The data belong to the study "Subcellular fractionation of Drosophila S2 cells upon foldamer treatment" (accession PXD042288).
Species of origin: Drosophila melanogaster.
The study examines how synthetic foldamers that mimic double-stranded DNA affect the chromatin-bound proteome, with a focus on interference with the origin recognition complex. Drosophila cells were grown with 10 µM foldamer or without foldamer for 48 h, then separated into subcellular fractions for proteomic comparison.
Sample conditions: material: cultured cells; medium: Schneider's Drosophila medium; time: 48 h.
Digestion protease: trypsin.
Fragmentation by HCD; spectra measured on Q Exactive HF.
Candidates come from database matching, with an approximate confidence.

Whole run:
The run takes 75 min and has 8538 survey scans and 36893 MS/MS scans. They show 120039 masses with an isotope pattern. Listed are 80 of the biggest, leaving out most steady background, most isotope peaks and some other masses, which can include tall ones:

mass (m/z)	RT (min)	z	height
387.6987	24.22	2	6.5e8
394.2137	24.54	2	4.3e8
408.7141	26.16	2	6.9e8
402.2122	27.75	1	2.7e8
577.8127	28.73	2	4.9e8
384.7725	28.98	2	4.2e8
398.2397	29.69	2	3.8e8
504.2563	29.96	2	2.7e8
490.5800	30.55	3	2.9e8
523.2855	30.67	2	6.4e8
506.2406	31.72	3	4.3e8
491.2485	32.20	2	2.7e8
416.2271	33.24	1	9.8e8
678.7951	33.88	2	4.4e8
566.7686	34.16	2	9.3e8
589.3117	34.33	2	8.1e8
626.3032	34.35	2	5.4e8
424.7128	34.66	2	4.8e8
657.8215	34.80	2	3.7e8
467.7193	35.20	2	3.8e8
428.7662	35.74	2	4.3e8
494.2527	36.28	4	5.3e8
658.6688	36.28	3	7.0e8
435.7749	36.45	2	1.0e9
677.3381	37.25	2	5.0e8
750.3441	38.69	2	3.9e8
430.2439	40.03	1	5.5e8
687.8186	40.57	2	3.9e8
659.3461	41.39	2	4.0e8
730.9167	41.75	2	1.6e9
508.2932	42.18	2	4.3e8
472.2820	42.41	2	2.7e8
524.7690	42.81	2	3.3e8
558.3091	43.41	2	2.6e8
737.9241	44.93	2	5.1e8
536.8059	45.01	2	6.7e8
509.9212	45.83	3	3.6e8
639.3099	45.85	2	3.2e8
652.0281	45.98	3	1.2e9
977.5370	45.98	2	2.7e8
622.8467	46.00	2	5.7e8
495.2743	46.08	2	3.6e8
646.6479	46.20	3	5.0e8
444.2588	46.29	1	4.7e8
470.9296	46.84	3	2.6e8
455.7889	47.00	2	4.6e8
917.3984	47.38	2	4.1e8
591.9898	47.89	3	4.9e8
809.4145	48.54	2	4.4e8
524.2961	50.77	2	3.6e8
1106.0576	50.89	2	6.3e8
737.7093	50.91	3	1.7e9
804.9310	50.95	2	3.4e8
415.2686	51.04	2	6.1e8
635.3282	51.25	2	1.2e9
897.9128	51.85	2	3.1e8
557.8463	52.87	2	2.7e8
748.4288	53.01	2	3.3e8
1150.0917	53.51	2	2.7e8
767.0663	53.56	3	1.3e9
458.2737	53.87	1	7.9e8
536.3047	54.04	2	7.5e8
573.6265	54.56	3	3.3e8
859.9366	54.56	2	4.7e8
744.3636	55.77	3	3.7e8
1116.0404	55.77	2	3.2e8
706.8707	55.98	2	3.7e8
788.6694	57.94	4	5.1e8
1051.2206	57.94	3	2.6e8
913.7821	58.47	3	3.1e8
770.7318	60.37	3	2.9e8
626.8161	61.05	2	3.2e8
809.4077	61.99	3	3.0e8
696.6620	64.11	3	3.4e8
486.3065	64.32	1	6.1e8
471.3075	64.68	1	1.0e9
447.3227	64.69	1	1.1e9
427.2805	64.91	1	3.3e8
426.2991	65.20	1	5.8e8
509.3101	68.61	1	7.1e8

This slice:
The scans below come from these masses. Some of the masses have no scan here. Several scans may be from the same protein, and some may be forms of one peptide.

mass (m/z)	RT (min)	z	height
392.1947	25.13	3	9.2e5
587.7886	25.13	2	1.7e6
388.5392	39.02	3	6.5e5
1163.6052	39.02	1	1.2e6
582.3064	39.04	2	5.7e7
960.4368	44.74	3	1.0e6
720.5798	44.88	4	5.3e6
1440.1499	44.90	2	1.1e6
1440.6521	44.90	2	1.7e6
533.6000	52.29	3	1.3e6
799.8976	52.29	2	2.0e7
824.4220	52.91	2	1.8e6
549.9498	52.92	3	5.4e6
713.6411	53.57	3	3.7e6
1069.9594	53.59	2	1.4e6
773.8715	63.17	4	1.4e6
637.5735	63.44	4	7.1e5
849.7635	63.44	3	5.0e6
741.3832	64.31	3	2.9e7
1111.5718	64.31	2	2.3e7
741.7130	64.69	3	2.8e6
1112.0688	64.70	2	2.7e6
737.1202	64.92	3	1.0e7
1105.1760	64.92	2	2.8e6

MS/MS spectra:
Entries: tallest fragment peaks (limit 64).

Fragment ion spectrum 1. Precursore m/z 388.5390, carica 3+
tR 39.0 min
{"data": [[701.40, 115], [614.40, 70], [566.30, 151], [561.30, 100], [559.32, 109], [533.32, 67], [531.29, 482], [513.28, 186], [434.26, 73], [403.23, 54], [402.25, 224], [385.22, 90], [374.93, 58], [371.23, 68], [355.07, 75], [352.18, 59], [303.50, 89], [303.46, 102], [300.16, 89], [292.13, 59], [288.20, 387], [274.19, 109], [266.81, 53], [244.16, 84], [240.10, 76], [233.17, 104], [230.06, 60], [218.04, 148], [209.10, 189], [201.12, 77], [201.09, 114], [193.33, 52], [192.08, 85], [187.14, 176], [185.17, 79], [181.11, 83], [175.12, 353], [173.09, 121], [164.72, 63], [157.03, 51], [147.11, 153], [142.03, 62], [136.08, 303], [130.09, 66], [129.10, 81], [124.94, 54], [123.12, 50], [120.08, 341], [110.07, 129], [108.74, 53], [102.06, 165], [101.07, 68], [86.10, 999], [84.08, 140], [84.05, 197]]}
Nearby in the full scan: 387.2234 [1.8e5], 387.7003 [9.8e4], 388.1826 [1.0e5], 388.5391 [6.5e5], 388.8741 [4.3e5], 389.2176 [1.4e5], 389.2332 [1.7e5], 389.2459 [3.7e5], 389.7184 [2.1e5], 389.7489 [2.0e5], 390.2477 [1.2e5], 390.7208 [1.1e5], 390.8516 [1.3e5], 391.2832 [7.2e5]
Top candidate: AEVYGIEQVR [firm, 99%]
From: E1 ubiquitin-activating enzyme (Uba1, Q8T0L3)
Peak assignments:
imm. E-H2O 84.05
imm. L/I 86.10
imm. Q 101.07
imm. E 102.06
imm. Y 136.08
a2 173.09
y1 175.12
b2 201.09
y2 274.19
b3 300.16
y3-NH3 385.22
y3 402.25
y4-H2O 513.28
y4 531.29

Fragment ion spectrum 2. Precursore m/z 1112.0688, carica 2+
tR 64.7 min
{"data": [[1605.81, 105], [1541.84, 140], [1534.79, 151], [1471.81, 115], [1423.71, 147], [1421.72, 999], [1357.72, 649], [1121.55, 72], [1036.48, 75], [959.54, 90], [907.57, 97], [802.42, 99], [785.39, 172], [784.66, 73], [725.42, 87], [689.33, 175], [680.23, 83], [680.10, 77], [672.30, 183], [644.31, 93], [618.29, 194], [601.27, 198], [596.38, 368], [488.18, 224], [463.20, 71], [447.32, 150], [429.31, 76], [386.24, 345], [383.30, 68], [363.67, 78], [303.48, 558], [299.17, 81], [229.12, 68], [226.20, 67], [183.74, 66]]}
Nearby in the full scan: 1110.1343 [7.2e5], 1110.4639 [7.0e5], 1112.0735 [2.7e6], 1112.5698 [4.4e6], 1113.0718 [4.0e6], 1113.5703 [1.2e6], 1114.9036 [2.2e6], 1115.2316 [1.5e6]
Top candidate: N[+0.9840]GFANLALPFM[+15.9949]AFSEPLPAAK [speculative, 35%] / NGFAN[+0.9840]LALPFM[+15.9949]AFSEPLPAAK [speculative, 30%]
From: E1 ubiquitin-activating enzyme (Uba1, Q8T0L3), if the peptide is right
Peak assignments, taking the likeliest candidate:
ANL internal 299.17
y4 386.24
PFM[+15.9949]A internal 463.20
b5-NH3 488.18
y6 596.38
b6-NH3 601.27
b6 618.29
b7-NH3 672.30
b7 689.33
y7 725.42
b8-NH3 785.39
b8 802.42
y13-CH4SO 1357.72
y13 1421.72
y14 1534.79
y15-CH4SO 1541.84
y15 1605.81

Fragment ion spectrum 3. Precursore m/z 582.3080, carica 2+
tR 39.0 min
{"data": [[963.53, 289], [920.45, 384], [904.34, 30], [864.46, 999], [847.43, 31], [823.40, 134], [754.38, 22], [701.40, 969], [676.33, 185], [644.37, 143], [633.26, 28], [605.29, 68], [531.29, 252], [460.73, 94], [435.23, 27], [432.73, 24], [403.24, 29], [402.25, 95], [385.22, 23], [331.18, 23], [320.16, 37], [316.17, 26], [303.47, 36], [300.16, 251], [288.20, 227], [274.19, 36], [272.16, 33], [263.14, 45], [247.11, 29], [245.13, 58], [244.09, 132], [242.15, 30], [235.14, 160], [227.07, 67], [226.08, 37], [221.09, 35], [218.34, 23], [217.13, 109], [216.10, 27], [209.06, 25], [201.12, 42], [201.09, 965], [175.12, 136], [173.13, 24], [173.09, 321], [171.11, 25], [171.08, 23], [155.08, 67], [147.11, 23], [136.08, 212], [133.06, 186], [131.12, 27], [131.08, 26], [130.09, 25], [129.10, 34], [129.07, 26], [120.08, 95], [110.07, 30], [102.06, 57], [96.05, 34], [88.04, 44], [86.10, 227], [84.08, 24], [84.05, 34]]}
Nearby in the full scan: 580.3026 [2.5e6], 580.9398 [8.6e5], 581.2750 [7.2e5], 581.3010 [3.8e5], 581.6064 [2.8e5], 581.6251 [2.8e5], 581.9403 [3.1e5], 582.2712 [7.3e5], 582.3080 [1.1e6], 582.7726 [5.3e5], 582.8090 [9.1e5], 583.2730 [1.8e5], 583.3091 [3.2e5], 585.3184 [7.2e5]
Same neutral mass as scan 1, in a different charge state and at about the same time. The peaks in common include that scan's b2, b3, y1, y2, y3 and y4.
Top candidate: AEVYGIEQVR [firm, 99%]
From: E1 ubiquitin-activating enzyme (Uba1, Q8T0L3)
Peak assignments:
imm. E-H2O 84.05
imm. L/I 86.10
imm. E 102.06
imm. Y 136.08
GI internal 171.11
a2 173.09
y1 175.12
b2 201.09
YG internal 221.09
VY-CO internal 235.14
VY internal 263.14
a3 272.16
y2 274.19
b3 300.16
VYG internal 320.16
y3-NH3 385.22
y3 402.25
y7++ 432.73
y4 531.29
y5 644.37
y6 701.40
y7-NH3 847.43
y7 864.46
y8 963.53

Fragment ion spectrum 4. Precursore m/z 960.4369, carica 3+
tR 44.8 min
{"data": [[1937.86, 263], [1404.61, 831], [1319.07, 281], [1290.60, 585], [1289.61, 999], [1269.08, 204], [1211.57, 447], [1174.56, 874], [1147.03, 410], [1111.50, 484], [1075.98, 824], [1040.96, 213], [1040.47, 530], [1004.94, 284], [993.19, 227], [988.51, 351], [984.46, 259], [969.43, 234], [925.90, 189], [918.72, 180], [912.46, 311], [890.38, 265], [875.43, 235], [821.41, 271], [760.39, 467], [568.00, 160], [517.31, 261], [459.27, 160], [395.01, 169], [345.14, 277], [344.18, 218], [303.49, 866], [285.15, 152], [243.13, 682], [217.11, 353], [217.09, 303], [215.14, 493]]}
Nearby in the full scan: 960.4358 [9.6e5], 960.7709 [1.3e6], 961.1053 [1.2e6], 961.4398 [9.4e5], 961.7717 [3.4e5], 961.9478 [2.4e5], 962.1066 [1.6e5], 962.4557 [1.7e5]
Top candidate: IETNEAAAAASANNFDDGELDQDRVDK [firm, 99%]
From: E1 ubiquitin-activating enzyme (Uba1, Q8T0L3)
Peak assignments:
a2 215.14
b2 243.13
b3 344.18
ETN internal 345.14
y4 517.31
y6 760.39
y7 875.43
y15++ 890.38
y16++ 925.90
y17++ 969.43
y8 988.51
y18++ 1004.94
y19++ 1040.47
y20++ 1075.98
y21++ 1111.50
y22++ 1147.03
y10 1174.56
y11 1289.61
y25++ 1319.07
y12 1404.61
y17 1937.86

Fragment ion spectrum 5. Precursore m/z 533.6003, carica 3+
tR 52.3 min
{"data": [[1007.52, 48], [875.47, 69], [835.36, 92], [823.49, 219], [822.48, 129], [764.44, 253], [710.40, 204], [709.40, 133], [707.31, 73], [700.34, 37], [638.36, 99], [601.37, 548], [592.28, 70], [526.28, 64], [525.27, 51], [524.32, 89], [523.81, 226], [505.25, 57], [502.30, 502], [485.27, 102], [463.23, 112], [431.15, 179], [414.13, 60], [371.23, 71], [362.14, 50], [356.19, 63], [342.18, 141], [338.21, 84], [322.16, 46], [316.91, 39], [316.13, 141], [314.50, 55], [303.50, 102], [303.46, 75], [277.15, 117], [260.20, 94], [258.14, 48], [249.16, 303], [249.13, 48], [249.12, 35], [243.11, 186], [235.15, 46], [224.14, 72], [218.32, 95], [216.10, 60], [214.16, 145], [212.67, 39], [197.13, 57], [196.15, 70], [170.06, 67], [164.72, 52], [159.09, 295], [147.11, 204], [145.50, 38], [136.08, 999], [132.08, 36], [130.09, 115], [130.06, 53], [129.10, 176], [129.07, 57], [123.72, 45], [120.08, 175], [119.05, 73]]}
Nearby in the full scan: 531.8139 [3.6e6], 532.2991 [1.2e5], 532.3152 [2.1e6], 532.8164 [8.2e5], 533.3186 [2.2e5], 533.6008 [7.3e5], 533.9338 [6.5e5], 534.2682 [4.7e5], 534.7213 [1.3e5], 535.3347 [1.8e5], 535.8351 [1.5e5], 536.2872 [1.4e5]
Top candidate: LYWEDQYVNQIK [firm, 99%]
From: E1 ubiquitin-activating enzyme (Uba1, Q8T0L3)
Peak assignments:
y1-H2O 129.10
y1-NH3 130.09
imm. Y 136.08
y1 147.11
imm. W 159.09
NQ internal 243.11
a2 249.16
y2 260.20
b2 277.15
WE internal 316.13
VNQ internal 342.18
NQI internal 356.19
y3-NH3 371.23
WED internal 431.15
b3 463.23
y4-NH3 485.27
y4 502.30
QYVN internal 505.25
b4 592.28
y5 601.37
b5 707.31
y6 764.44
b6 835.36
y7-NH3 875.47
y8 1007.52

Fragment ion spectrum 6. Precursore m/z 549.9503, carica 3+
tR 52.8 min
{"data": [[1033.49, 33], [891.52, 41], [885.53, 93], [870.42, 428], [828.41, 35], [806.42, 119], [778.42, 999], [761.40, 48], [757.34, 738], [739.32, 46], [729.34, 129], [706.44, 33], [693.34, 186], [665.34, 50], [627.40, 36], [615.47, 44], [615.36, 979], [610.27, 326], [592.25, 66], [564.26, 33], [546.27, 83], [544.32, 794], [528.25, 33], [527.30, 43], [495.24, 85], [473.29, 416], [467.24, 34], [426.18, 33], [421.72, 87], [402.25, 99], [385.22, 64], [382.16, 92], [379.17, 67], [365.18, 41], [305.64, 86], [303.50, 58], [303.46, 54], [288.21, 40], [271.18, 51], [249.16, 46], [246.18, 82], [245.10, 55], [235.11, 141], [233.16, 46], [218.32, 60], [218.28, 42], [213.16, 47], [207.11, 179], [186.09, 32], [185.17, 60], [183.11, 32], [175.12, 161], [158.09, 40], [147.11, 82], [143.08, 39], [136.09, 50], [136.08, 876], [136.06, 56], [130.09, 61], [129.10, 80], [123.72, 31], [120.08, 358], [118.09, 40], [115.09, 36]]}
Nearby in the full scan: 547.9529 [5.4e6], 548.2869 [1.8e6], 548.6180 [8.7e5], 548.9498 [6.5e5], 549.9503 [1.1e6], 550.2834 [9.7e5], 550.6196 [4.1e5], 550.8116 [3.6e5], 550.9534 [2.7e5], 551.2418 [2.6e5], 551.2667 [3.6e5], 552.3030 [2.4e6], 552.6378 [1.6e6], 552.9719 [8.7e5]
Top candidate: PM[+15.9949]HLDFIYAAANLR [good, 95%]
From: E1 ubiquitin-activating enzyme (Uba1, Q8T0L3)
Peak assignments:
AA-CO internal 115.09
imm. F 120.08
imm. Y 136.08
AA internal 143.08
y1-NH3 158.09
y1 175.12
AN internal 186.09
YA-CO internal 207.11
YA internal 235.11
b2 245.10
y2-NH3 271.18
y2 288.21
b5++ 305.64
b6++ 379.17
b3 382.16
y3-NH3 385.22
y3 402.25
a4 467.24
y4 473.29
b4 495.24
y5-NH3 527.30
y5 544.32
b5-CH4SO 546.27
b5-H2O 592.25
b5 610.27
y6 615.36
b6-CH4SO 693.34
a6 729.34
b6-H2O 739.32
b6 757.34
y7-NH3 761.40
y7 778.42
b7-CH4SO 806.42
b7 870.42
b8 1033.49

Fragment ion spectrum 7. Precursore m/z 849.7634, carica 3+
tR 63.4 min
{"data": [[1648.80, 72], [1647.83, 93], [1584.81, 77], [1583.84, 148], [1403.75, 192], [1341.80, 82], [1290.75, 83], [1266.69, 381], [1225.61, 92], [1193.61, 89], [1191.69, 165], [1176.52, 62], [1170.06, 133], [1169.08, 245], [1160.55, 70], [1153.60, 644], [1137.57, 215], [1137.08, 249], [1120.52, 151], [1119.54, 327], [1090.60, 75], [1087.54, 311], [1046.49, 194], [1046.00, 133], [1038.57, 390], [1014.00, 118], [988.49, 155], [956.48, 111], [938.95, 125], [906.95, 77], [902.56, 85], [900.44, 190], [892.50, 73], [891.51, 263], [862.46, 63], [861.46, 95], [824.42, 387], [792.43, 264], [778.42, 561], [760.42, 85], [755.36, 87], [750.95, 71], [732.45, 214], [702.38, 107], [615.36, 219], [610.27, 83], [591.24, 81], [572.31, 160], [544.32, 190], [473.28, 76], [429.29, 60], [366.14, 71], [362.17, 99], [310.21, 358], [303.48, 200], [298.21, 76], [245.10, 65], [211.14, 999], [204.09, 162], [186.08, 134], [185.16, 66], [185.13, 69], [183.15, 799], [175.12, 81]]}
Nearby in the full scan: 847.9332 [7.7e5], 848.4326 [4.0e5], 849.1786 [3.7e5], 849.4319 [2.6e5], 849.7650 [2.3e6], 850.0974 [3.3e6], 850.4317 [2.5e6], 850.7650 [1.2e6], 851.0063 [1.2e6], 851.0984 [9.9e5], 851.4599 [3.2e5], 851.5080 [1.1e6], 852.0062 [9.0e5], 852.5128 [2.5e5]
Relative to scan 6, the neutral mass is about 899.44 Da heavier. The peaks in common include scan 6's y1, y4, y5, y6 and y7. Moved by the same mass, divided by the ion's charge: scan 6's b5++ to 755.36 (b13++ here).
Top candidate: PLVFDVNDPM[+15.9949]HLDFIYAAANLR [good, 95%]
From: E1 ubiquitin-activating enzyme (Uba1, Q8T0L3)
Peak assignments:
y1 175.12
a2 183.15
b2 211.14
PM[+15.9949] internal 245.10
b3 310.21
VFD internal 362.17
y4 473.28
y5 544.32
b5 572.31
PM[+15.9949]HLD internal 610.27
y6 615.36
y12++ 702.38
b13++ 755.36
y7 778.42
y14-CH4SO++ 792.43
y14++ 824.42
y8 891.51
b8 900.44
y16-CH4SO++ 906.95
y16++ 938.95
y17++ 988.49
y18-CH4SO++ 1014.00
y9 1038.57
y18++ 1046.00
y18++ 13C 1046.49
y19-CH4SO++ 1087.54
y19++ 1119.54
y10 1153.60
y20-NH3++ 1160.55
y20++ 1169.08
y21-CH4SO++ 1193.61
y21++ 1225.61
y11 1266.69
y12 1403.75
y14-CH4SO 1583.84
y14 1647.83

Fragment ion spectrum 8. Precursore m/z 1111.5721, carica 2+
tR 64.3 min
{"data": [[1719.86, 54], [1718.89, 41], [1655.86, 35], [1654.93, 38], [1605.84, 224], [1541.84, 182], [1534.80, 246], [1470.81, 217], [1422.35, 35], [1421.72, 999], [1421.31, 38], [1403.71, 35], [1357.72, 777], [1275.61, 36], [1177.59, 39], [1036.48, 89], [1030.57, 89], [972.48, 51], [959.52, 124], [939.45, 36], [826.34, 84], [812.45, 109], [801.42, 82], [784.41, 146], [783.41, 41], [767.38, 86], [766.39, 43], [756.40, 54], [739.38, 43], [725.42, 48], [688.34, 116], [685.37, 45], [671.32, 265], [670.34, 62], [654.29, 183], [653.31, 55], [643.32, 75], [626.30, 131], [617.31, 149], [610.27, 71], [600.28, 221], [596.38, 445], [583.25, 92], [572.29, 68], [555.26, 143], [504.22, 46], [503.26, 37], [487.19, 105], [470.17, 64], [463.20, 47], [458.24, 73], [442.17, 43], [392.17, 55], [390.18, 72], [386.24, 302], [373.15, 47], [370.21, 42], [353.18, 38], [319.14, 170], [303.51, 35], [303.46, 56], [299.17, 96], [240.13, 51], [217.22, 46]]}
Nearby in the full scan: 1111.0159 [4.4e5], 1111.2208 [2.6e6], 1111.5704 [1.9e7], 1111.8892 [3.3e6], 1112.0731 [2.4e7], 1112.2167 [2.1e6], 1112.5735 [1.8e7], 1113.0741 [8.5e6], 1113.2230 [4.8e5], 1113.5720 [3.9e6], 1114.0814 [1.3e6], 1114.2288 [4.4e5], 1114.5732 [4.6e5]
Top candidate: NGFANLALPFM[+15.9949]AFSEPLPAAK [firm, 99%]
From: E1 ubiquitin-activating enzyme (Uba1, Q8T0L3)
Peak assignments:
PAA internal 240.13
ANL internal 299.17
b3 319.14
ANLA internal 370.21
b4-NH3 373.15
y4 386.24
b4 390.18
PFM[+15.9949] internal 392.17
PFM[+15.9949]A internal 463.20
b5-NH3 487.19
b5 504.22
y6 596.38
b6-NH3 600.28
PFM[+15.9949]AF internal 610.27
b6 617.31
b7-NH3 671.32
b7 688.34
y7 725.42
b8-H2O 783.41
b8-NH3 784.41
b8 801.42
y8 812.45
y9 959.52
y10 1030.57
y11 1177.59
y13-CH4SO 1357.72
y13-H2O 1403.71
y13 1421.72
y14-CH4SO 1470.81
y14 1534.80
y15-CH4SO 1541.84
y15 1605.84

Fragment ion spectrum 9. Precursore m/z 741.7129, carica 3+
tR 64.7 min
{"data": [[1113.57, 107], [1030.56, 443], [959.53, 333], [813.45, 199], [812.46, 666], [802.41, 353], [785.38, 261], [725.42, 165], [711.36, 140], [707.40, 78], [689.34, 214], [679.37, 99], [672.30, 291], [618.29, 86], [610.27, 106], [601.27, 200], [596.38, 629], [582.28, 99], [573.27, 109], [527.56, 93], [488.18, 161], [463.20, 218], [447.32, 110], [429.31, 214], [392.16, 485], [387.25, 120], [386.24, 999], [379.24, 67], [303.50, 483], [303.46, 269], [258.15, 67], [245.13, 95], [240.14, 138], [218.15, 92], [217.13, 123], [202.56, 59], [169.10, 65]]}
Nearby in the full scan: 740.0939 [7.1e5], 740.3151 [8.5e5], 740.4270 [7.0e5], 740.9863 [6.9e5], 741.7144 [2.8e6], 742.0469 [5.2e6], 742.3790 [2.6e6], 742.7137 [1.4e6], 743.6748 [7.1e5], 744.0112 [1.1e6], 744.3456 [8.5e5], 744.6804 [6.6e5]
Compared with scan 8, the neutral mass is about 0.99 Da heavier. The peaks in common include that scan's y4, y6, y7, y8, y9 and y10. Moved by the same mass: scan 8's b6 to 618.29, b7 to 689.34, b8 to 802.41.
Top candidate: N[+0.9840]GFANLALPFM[+15.9949]AFSEPLPAAK [fair, 70%] / NGFAN[+0.9840]LALPFM[+15.9949]AFSEPLPAAK [speculative, 15%]
From: E1 ubiquitin-activating enzyme (Uba1, Q8T0L3)
Peak assignments, taking the likeliest candidate:
PA internal 169.10
PF-CO internal 217.13
y2 218.15
PAA internal 240.14
PF internal 245.13
PLPA internal 379.24
y4 386.24
PFM[+15.9949] internal 392.16
PFM[+15.9949]A internal 463.20
b5-NH3 488.18
y6 596.38
b6-NH3 601.27
PFM[+15.9949]AF internal 610.27
b6 618.29
b7-NH3 672.30
y13-CH4SO++ 679.37
b7 689.34
y7-H2O 707.40
y13++ 711.36
y7 725.42
b8-NH3 785.38
b8 802.41
y8 812.46
y9 959.53
y10 1030.56

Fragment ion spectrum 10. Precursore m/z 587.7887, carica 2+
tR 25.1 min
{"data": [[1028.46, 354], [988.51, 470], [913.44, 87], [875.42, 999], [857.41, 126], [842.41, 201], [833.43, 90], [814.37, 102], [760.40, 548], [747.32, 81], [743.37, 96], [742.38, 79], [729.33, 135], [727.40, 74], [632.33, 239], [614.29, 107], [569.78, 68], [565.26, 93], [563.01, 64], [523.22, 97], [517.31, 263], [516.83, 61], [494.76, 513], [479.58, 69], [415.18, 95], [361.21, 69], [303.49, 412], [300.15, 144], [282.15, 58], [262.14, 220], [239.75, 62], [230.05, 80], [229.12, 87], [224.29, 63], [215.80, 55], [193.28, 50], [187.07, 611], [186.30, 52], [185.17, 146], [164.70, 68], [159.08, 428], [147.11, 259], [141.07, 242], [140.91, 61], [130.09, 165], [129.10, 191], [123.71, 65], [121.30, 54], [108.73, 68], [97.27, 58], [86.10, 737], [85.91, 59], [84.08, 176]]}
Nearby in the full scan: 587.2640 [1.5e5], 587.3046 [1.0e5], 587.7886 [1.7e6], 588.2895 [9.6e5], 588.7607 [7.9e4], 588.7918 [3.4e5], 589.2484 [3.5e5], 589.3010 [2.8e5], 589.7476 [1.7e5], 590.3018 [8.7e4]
Compared with scan 4, the neutral mass is about 1704.73 Da lighter. Shared peaks include that scan's y4, y6, y7 and y8.
Top candidate: GELDQDRVDK [firm, 99%]
From: E1 ubiquitin-activating enzyme (Uba1, Q8T0L3)
Peak assignments:
imm. K-NH3 84.08
imm. L/I 86.10
y1-H2O 129.10
y1-NH3 130.09
y1 147.11
a2 159.08
b2 187.07
LD internal 229.12
y2 262.14
b3-H2O 282.15
b3 300.15
y3 361.21
b4 415.18
y8++ 494.76
y4 517.31
y5 632.33
y6-H2O 742.38
y6-NH3 743.37
y6 760.40
b7 814.37
y7-H2O 857.41
y7 875.42
b8 913.44
y8 988.51
b9 1028.46

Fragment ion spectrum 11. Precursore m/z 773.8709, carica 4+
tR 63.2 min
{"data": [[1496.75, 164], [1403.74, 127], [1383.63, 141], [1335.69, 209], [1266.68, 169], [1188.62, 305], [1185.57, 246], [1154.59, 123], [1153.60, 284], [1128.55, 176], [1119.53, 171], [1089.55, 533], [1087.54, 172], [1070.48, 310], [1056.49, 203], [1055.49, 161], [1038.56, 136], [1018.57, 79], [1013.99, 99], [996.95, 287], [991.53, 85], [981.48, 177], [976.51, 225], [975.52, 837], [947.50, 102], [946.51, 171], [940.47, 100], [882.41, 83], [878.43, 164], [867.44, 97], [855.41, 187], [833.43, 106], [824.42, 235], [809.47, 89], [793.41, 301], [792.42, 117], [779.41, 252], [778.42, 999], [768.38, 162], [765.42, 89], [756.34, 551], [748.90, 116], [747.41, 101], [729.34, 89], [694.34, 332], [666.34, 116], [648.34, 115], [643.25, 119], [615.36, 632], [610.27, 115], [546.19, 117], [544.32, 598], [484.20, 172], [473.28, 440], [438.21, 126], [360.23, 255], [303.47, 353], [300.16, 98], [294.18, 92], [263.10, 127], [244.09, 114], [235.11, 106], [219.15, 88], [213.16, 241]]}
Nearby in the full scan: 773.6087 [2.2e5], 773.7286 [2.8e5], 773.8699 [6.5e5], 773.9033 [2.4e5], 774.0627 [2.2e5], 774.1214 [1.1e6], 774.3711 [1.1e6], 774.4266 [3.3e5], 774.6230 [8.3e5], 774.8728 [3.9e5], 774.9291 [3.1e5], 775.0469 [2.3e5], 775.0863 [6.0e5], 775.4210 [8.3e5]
Top candidate: RC[+58.0055]P[+15.9949]DPLVFDVNDPM[+15.9949]HLDFIYAAANLR [speculative, 35%]
From: E1 ubiquitin-activating enzyme (Uba1, Q8T0L3), if the peptide is right
Peak assignments:
LVF internal 360.23
y4 473.28
y5 544.32
b4 546.19
PM[+15.9949]HLD internal 610.27
y6 615.36
b5 643.25
b6 756.34
y7 778.42
y14-CH4SO++ 792.42
y14++ 824.42
b7 855.41
y9 1038.56
y19-CH4SO++ 1087.54
y19++ 1119.53
y10 1153.60
y11 1266.68
y12 1403.74

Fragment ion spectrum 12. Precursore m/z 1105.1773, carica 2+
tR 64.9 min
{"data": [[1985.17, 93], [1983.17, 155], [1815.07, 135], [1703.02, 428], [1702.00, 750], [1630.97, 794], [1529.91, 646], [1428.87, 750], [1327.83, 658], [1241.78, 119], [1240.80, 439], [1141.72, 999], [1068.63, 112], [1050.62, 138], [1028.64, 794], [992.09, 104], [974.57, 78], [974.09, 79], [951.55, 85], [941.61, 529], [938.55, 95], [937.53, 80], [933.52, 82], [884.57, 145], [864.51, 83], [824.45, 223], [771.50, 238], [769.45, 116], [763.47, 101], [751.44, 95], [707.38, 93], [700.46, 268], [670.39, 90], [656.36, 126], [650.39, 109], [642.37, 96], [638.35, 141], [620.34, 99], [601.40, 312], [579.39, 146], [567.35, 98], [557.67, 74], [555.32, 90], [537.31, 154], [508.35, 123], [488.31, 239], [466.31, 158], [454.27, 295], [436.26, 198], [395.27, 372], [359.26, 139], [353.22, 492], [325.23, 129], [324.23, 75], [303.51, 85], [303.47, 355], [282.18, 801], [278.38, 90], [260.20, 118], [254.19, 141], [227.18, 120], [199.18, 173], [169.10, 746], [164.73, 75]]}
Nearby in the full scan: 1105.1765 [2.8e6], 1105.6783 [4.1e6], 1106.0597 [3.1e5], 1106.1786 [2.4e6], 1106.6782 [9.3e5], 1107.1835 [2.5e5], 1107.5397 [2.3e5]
Top candidate: IIPAIATTTSVLSGLAVLEVIK [firm, 99%]
From: E1 ubiquitin-activating enzyme (Uba1, Q8T0L3)
Peak assignments:
PA internal 169.10
a2 199.18
b2 227.18
y2 260.20
IPA internal 282.18
b3 324.23
PAIA internal 353.22
y3 359.26
b4 395.27
PAIAT internal 454.27
y4 488.31
b5 508.35
PAIATT internal 555.32
b6 579.39
y5 601.40
y6 700.46
b8-H2O 763.47
y7 771.50
b9-H2O 864.51
y8 884.57
y9 941.61
b10-H2O 951.55
y20++ 992.09
y10 1028.64
b11-H2O 1050.62
b11 1068.63
y11 1141.72
y12 1240.80
y13 1327.83
y14 1428.87
y15 1529.91
y16 1630.97
y17 1702.00
y18 1815.07
y20 1983.17

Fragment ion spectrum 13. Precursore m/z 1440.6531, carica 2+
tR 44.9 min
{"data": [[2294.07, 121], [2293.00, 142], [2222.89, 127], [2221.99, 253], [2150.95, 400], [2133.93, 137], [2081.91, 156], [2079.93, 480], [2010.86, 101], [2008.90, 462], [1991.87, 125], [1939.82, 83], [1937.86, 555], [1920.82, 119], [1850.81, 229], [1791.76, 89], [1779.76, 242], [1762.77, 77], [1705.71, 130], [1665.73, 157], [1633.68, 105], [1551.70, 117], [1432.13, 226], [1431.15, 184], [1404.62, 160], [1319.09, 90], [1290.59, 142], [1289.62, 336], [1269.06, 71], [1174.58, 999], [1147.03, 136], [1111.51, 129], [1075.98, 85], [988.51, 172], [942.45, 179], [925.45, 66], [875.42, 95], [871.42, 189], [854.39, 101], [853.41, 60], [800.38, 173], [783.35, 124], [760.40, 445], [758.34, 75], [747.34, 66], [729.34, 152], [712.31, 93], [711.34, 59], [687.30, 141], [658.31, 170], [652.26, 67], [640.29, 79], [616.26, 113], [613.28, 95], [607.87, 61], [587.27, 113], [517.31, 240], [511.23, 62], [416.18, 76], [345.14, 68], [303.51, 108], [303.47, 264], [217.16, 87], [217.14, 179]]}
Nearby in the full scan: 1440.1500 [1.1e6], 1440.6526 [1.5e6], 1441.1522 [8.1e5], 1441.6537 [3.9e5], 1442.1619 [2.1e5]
Top candidate: IETNEAAAAASANNFDDGELDQDRVDK at M+1 [firm, 99%]
From: E1 ubiquitin-activating enzyme (Uba1, Q8T0L3)
Peak assignments:
ETN internal 345.14
TNEA internal 416.18
y4 517.31
b5 587.27
b6-H2O 640.29
b6 658.31
b7-H2O 711.34
b7-NH3 712.31
b7 729.34
y6 760.40
b8-NH3 783.35
b8 800.38
b9-H2O 853.41
b9-NH3 854.39
b9 871.42
y7 875.42
b10 942.45
y8 988.51
y20++ 1075.98
y21++ 1111.51
y22++ 1147.03
y10 1174.58
y11 1289.62
y25++ 1319.09
y12 1404.62
precursor-H2O++ 1431.15
y13 1551.70
y14 1665.73
b17 1705.71
b18 1762.77
y15 1779.76
y16 1850.81
y17-NH3 1920.82
y17 1937.86
y18-NH3 1991.87
y18 2008.90
y19 2079.93
y20-NH3 2133.93
y20 2150.95
y21 2221.99
y22 2293.00

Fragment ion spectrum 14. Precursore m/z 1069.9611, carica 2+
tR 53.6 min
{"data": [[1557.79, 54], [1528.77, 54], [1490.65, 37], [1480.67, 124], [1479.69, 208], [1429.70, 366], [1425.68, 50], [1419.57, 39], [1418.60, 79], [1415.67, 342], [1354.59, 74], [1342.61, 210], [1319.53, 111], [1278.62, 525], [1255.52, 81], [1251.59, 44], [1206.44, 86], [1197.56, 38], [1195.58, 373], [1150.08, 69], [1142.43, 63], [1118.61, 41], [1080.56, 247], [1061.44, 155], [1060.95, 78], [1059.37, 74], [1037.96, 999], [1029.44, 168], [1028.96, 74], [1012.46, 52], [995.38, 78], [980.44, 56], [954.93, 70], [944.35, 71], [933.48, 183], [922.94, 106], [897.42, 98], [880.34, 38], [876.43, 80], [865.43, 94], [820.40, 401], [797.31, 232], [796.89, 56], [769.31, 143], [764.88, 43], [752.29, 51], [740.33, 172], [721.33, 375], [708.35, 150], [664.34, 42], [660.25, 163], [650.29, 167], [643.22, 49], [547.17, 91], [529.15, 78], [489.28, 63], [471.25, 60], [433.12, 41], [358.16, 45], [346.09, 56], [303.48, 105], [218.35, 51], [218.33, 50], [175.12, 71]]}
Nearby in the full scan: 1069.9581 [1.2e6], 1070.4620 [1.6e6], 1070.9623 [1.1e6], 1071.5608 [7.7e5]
Top candidate: DDDSNLHM[+15.9949]DFIVAC[+58.0055]SNLR [good, 90%]
From: E1 ubiquitin-activating enzyme (Uba1, Q8T0L3)
Peak assignments:
y1 175.12
b3 346.09
b4 433.12
y4 489.28
b5-H2O 529.15
b5 547.17
b6-NH3 643.22
y5 650.29
b6 660.25
y12-CH4SO++ 708.35
y6 721.33
y12++ 740.33
a7 769.31
y13++ 796.89
b7 797.31
y7 820.40
y15-CH4SO++ 865.43
b8-CH4SO 880.34
y15++ 897.42
y16-CH4SO++ 922.94
y8 933.48
b8 944.35
y16++ 954.93
y17-CH4SO++ 980.44
y17++ 1012.46
precursor-CH4SO++ 1037.96
b9 1059.37
precursor-H2O++ 1060.95
precursor-NH3++ 1061.44
y9 1080.56
y10 1195.58
b10 1206.44
b11-CH4SO 1255.52
y11-CH4SO 1278.62
b11 1319.53
y11 1342.61
b12-CH4SO 1354.59
y12-CH4SO 1415.67
b12 1418.60
y12 1479.69
y13-CH4SO 1528.77

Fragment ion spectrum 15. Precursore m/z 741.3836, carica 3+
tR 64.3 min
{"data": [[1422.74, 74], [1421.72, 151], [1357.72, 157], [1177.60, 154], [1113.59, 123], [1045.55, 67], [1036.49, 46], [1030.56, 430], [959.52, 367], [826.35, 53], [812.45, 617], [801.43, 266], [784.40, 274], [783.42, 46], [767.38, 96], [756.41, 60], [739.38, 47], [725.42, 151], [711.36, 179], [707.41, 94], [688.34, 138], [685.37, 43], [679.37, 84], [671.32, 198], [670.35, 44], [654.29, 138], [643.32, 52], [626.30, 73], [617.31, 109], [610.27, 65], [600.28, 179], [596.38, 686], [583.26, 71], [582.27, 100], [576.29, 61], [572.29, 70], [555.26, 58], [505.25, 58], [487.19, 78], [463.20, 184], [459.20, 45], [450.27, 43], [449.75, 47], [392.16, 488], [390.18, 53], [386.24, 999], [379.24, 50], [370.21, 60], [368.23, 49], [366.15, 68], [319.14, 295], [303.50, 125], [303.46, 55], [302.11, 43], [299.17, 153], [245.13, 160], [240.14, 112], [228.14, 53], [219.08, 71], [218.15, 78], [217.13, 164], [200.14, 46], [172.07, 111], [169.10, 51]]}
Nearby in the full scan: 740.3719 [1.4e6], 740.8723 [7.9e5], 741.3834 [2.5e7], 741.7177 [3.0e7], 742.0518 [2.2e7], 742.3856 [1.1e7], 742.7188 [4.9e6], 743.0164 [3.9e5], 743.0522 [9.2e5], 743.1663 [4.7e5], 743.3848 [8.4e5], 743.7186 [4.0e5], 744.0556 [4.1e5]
The same neutral mass as scan 8, at another charge and at about the same time. Recurring here: that scan's y4, y6, y7, y8, y9, y10, y11 and y13.
Top candidate: NGFANLALPFM[+15.9949]AFSEPLPAAK [firm, 99%]
From: E1 ubiquitin-activating enzyme (Uba1, Q8T0L3)
Peak assignments:
PA internal 169.10
b2 172.07
y2-H2O 200.14
PF-CO internal 217.13
y2 218.15
M[+15.9949]A internal 219.08
NL internal 228.14
PAA internal 240.14
PF internal 245.13
ANL internal 299.17
b3-NH3 302.11
b3 319.14
FM[+15.9949]A internal 366.15
y4-H2O 368.23
ANLA internal 370.21
PLPA internal 379.24
y4 386.24
b4 390.18
PFM[+15.9949] internal 392.16
PLPAA internal 450.27
PFM[+15.9949]A internal 463.20
b5-NH3 487.19
LPFM[+15.9949] internal 505.25
y6 596.38
b6-NH3 600.28
PFM[+15.9949]AF internal 610.27
b6 617.31
b7-NH3 671.32
b7 688.34
y7-H2O 707.41
y13++ 711.36
y7 725.42
b8-H2O 783.42
b8-NH3 784.40
b8 801.43
y8 812.45
y9 959.52
y10 1030.56
b10 1045.55
y11-CH4SO 1113.59
y11 1177.60
y13-CH4SO 1357.72
y13 1421.72

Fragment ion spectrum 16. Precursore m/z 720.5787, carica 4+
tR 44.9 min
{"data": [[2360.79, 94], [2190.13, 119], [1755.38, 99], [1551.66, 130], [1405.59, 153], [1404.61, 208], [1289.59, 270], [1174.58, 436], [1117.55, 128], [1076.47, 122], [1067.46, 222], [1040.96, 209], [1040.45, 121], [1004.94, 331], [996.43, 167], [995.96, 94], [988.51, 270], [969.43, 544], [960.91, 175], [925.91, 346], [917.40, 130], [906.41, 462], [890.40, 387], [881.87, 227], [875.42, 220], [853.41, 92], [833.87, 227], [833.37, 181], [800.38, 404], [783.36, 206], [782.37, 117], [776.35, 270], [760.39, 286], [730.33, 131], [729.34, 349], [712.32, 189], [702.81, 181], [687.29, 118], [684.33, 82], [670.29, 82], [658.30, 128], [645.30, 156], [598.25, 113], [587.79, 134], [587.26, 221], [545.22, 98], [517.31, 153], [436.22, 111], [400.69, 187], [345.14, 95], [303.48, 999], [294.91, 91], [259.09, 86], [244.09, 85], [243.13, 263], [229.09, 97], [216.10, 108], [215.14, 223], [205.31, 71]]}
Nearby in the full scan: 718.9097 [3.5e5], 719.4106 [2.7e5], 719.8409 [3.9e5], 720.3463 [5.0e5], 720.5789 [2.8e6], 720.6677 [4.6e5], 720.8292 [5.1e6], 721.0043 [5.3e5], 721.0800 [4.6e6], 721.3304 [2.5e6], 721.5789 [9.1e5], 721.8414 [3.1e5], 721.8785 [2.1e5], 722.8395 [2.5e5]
The same neutral mass as scan 4, in a different charge state and at about the same time. Shared peaks include that scan's y10, y11, y12, y15++, y16++, y17++, y18++ and y19++.
Top candidate: IETNEAAAAASANNFDDGELDQDRVDK [firm, 99%]
From: E1 ubiquitin-activating enzyme (Uba1, Q8T0L3)
Peak assignments:
a2 215.14
TN internal 216.10
NN internal 229.09
b2 243.13
NE internal 244.09
ETN internal 345.14
y4 517.31
b5 587.26
y10++ 587.79
y11++ 645.30
b6 658.30
y12++ 702.81
b7-NH3 712.32
b7 729.34
y6 760.39
y13++ 776.35
b8-H2O 782.37
b8-NH3 783.36
b8 800.38
y14++ 833.37
y14++ 13C 833.87
b9-H2O 853.41
y7 875.42
y15-NH3++ 881.87
y15++ 890.40
y16-NH3++ 917.40
y16++ 925.91
y17-NH3++ 960.91
y17++ 969.43
y8 988.51
y18-NH3++ 996.43
y18++ 1004.94
y19++ 1040.45
y19++ 13C 1040.96
y20-NH3++ 1067.46
y9 1117.55
y10 1174.58
y11 1289.59
y12 1404.61

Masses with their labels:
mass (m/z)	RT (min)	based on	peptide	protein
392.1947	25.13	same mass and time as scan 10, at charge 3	GELDQDRVDK	Uba1
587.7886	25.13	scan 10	GELDQDRVDK	Uba1
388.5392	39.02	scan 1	AEVYGIEQVR	Uba1
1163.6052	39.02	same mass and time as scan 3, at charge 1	AEVYGIEQVR	Uba1
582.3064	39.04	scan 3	AEVYGIEQVR	Uba1
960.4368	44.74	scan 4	IETNEAAAAASANNFDDGELDQDRVDK	Uba1
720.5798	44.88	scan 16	IETNEAAAAASANNFDDGELDQDRVDK	Uba1
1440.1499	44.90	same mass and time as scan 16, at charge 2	IETNEAAAAASANNFDDGELDQDRVDK	Uba1
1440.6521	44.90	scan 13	IETNEAAAAASANNFDDGELDQDRVDK at M+1	Uba1
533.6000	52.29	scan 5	LYWEDQYVNQIK	Uba1
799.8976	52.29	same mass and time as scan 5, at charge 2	LYWEDQYVNQIK	Uba1
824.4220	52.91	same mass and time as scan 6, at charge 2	PM[+15.9949]HLDFIYAAANLR	Uba1
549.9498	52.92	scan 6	PM[+15.9949]HLDFIYAAANLR	Uba1
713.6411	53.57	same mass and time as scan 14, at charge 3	DDDSNLHM[+15.9949]DFIVAC[+58.0055]SNLR	Uba1
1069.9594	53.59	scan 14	DDDSNLHM[+15.9949]DFIVAC[+58.0055]SNLR	Uba1
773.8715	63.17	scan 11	RC[+58.0055]P[+15.9949]DPLVFDVNDPM[+15.9949]HLDFIYAAANLR (only a guess)	Uba1, if the peptide is right
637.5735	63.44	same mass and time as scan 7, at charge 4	PLVFDVNDPM[+15.9949]HLDFIYAAANLR	Uba1
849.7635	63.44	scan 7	PLVFDVNDPM[+15.9949]HLDFIYAAANLR	Uba1
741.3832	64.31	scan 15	NGFANLALPFM[+15.9949]AFSEPLPAAK	Uba1
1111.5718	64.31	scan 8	NGFANLALPFM[+15.9949]AFSEPLPAAK	Uba1
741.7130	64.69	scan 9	N[+0.9840]GFANLALPFM[+15.9949]AFSEPLPAAK (site uncertain)	Uba1
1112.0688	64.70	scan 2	N[+0.9840]GFANLALPFM[+15.9949]AFSEPLPAAK (only a guess)	Uba1, if the peptide is right
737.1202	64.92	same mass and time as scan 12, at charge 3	IIPAIATTTSVLSGLAVLEVIK	Uba1
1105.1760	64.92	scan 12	IIPAIATTTSVLSGLAVLEVIK	Uba1

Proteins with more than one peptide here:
- Scans 1, 3, 4, 5, 6, 7, 8, 9, 10, 12, 13, 14, 15 and 16: 9 peptides of E1 ubiquitin-activating enzyme (Uba1, Q8T0L3). These scans cover residues 847-858, 886-917, 942-968, 991-1008, 1029-1050 and 1063-1083 of its 1191 residues. Scans 2 and 11 may belong here too.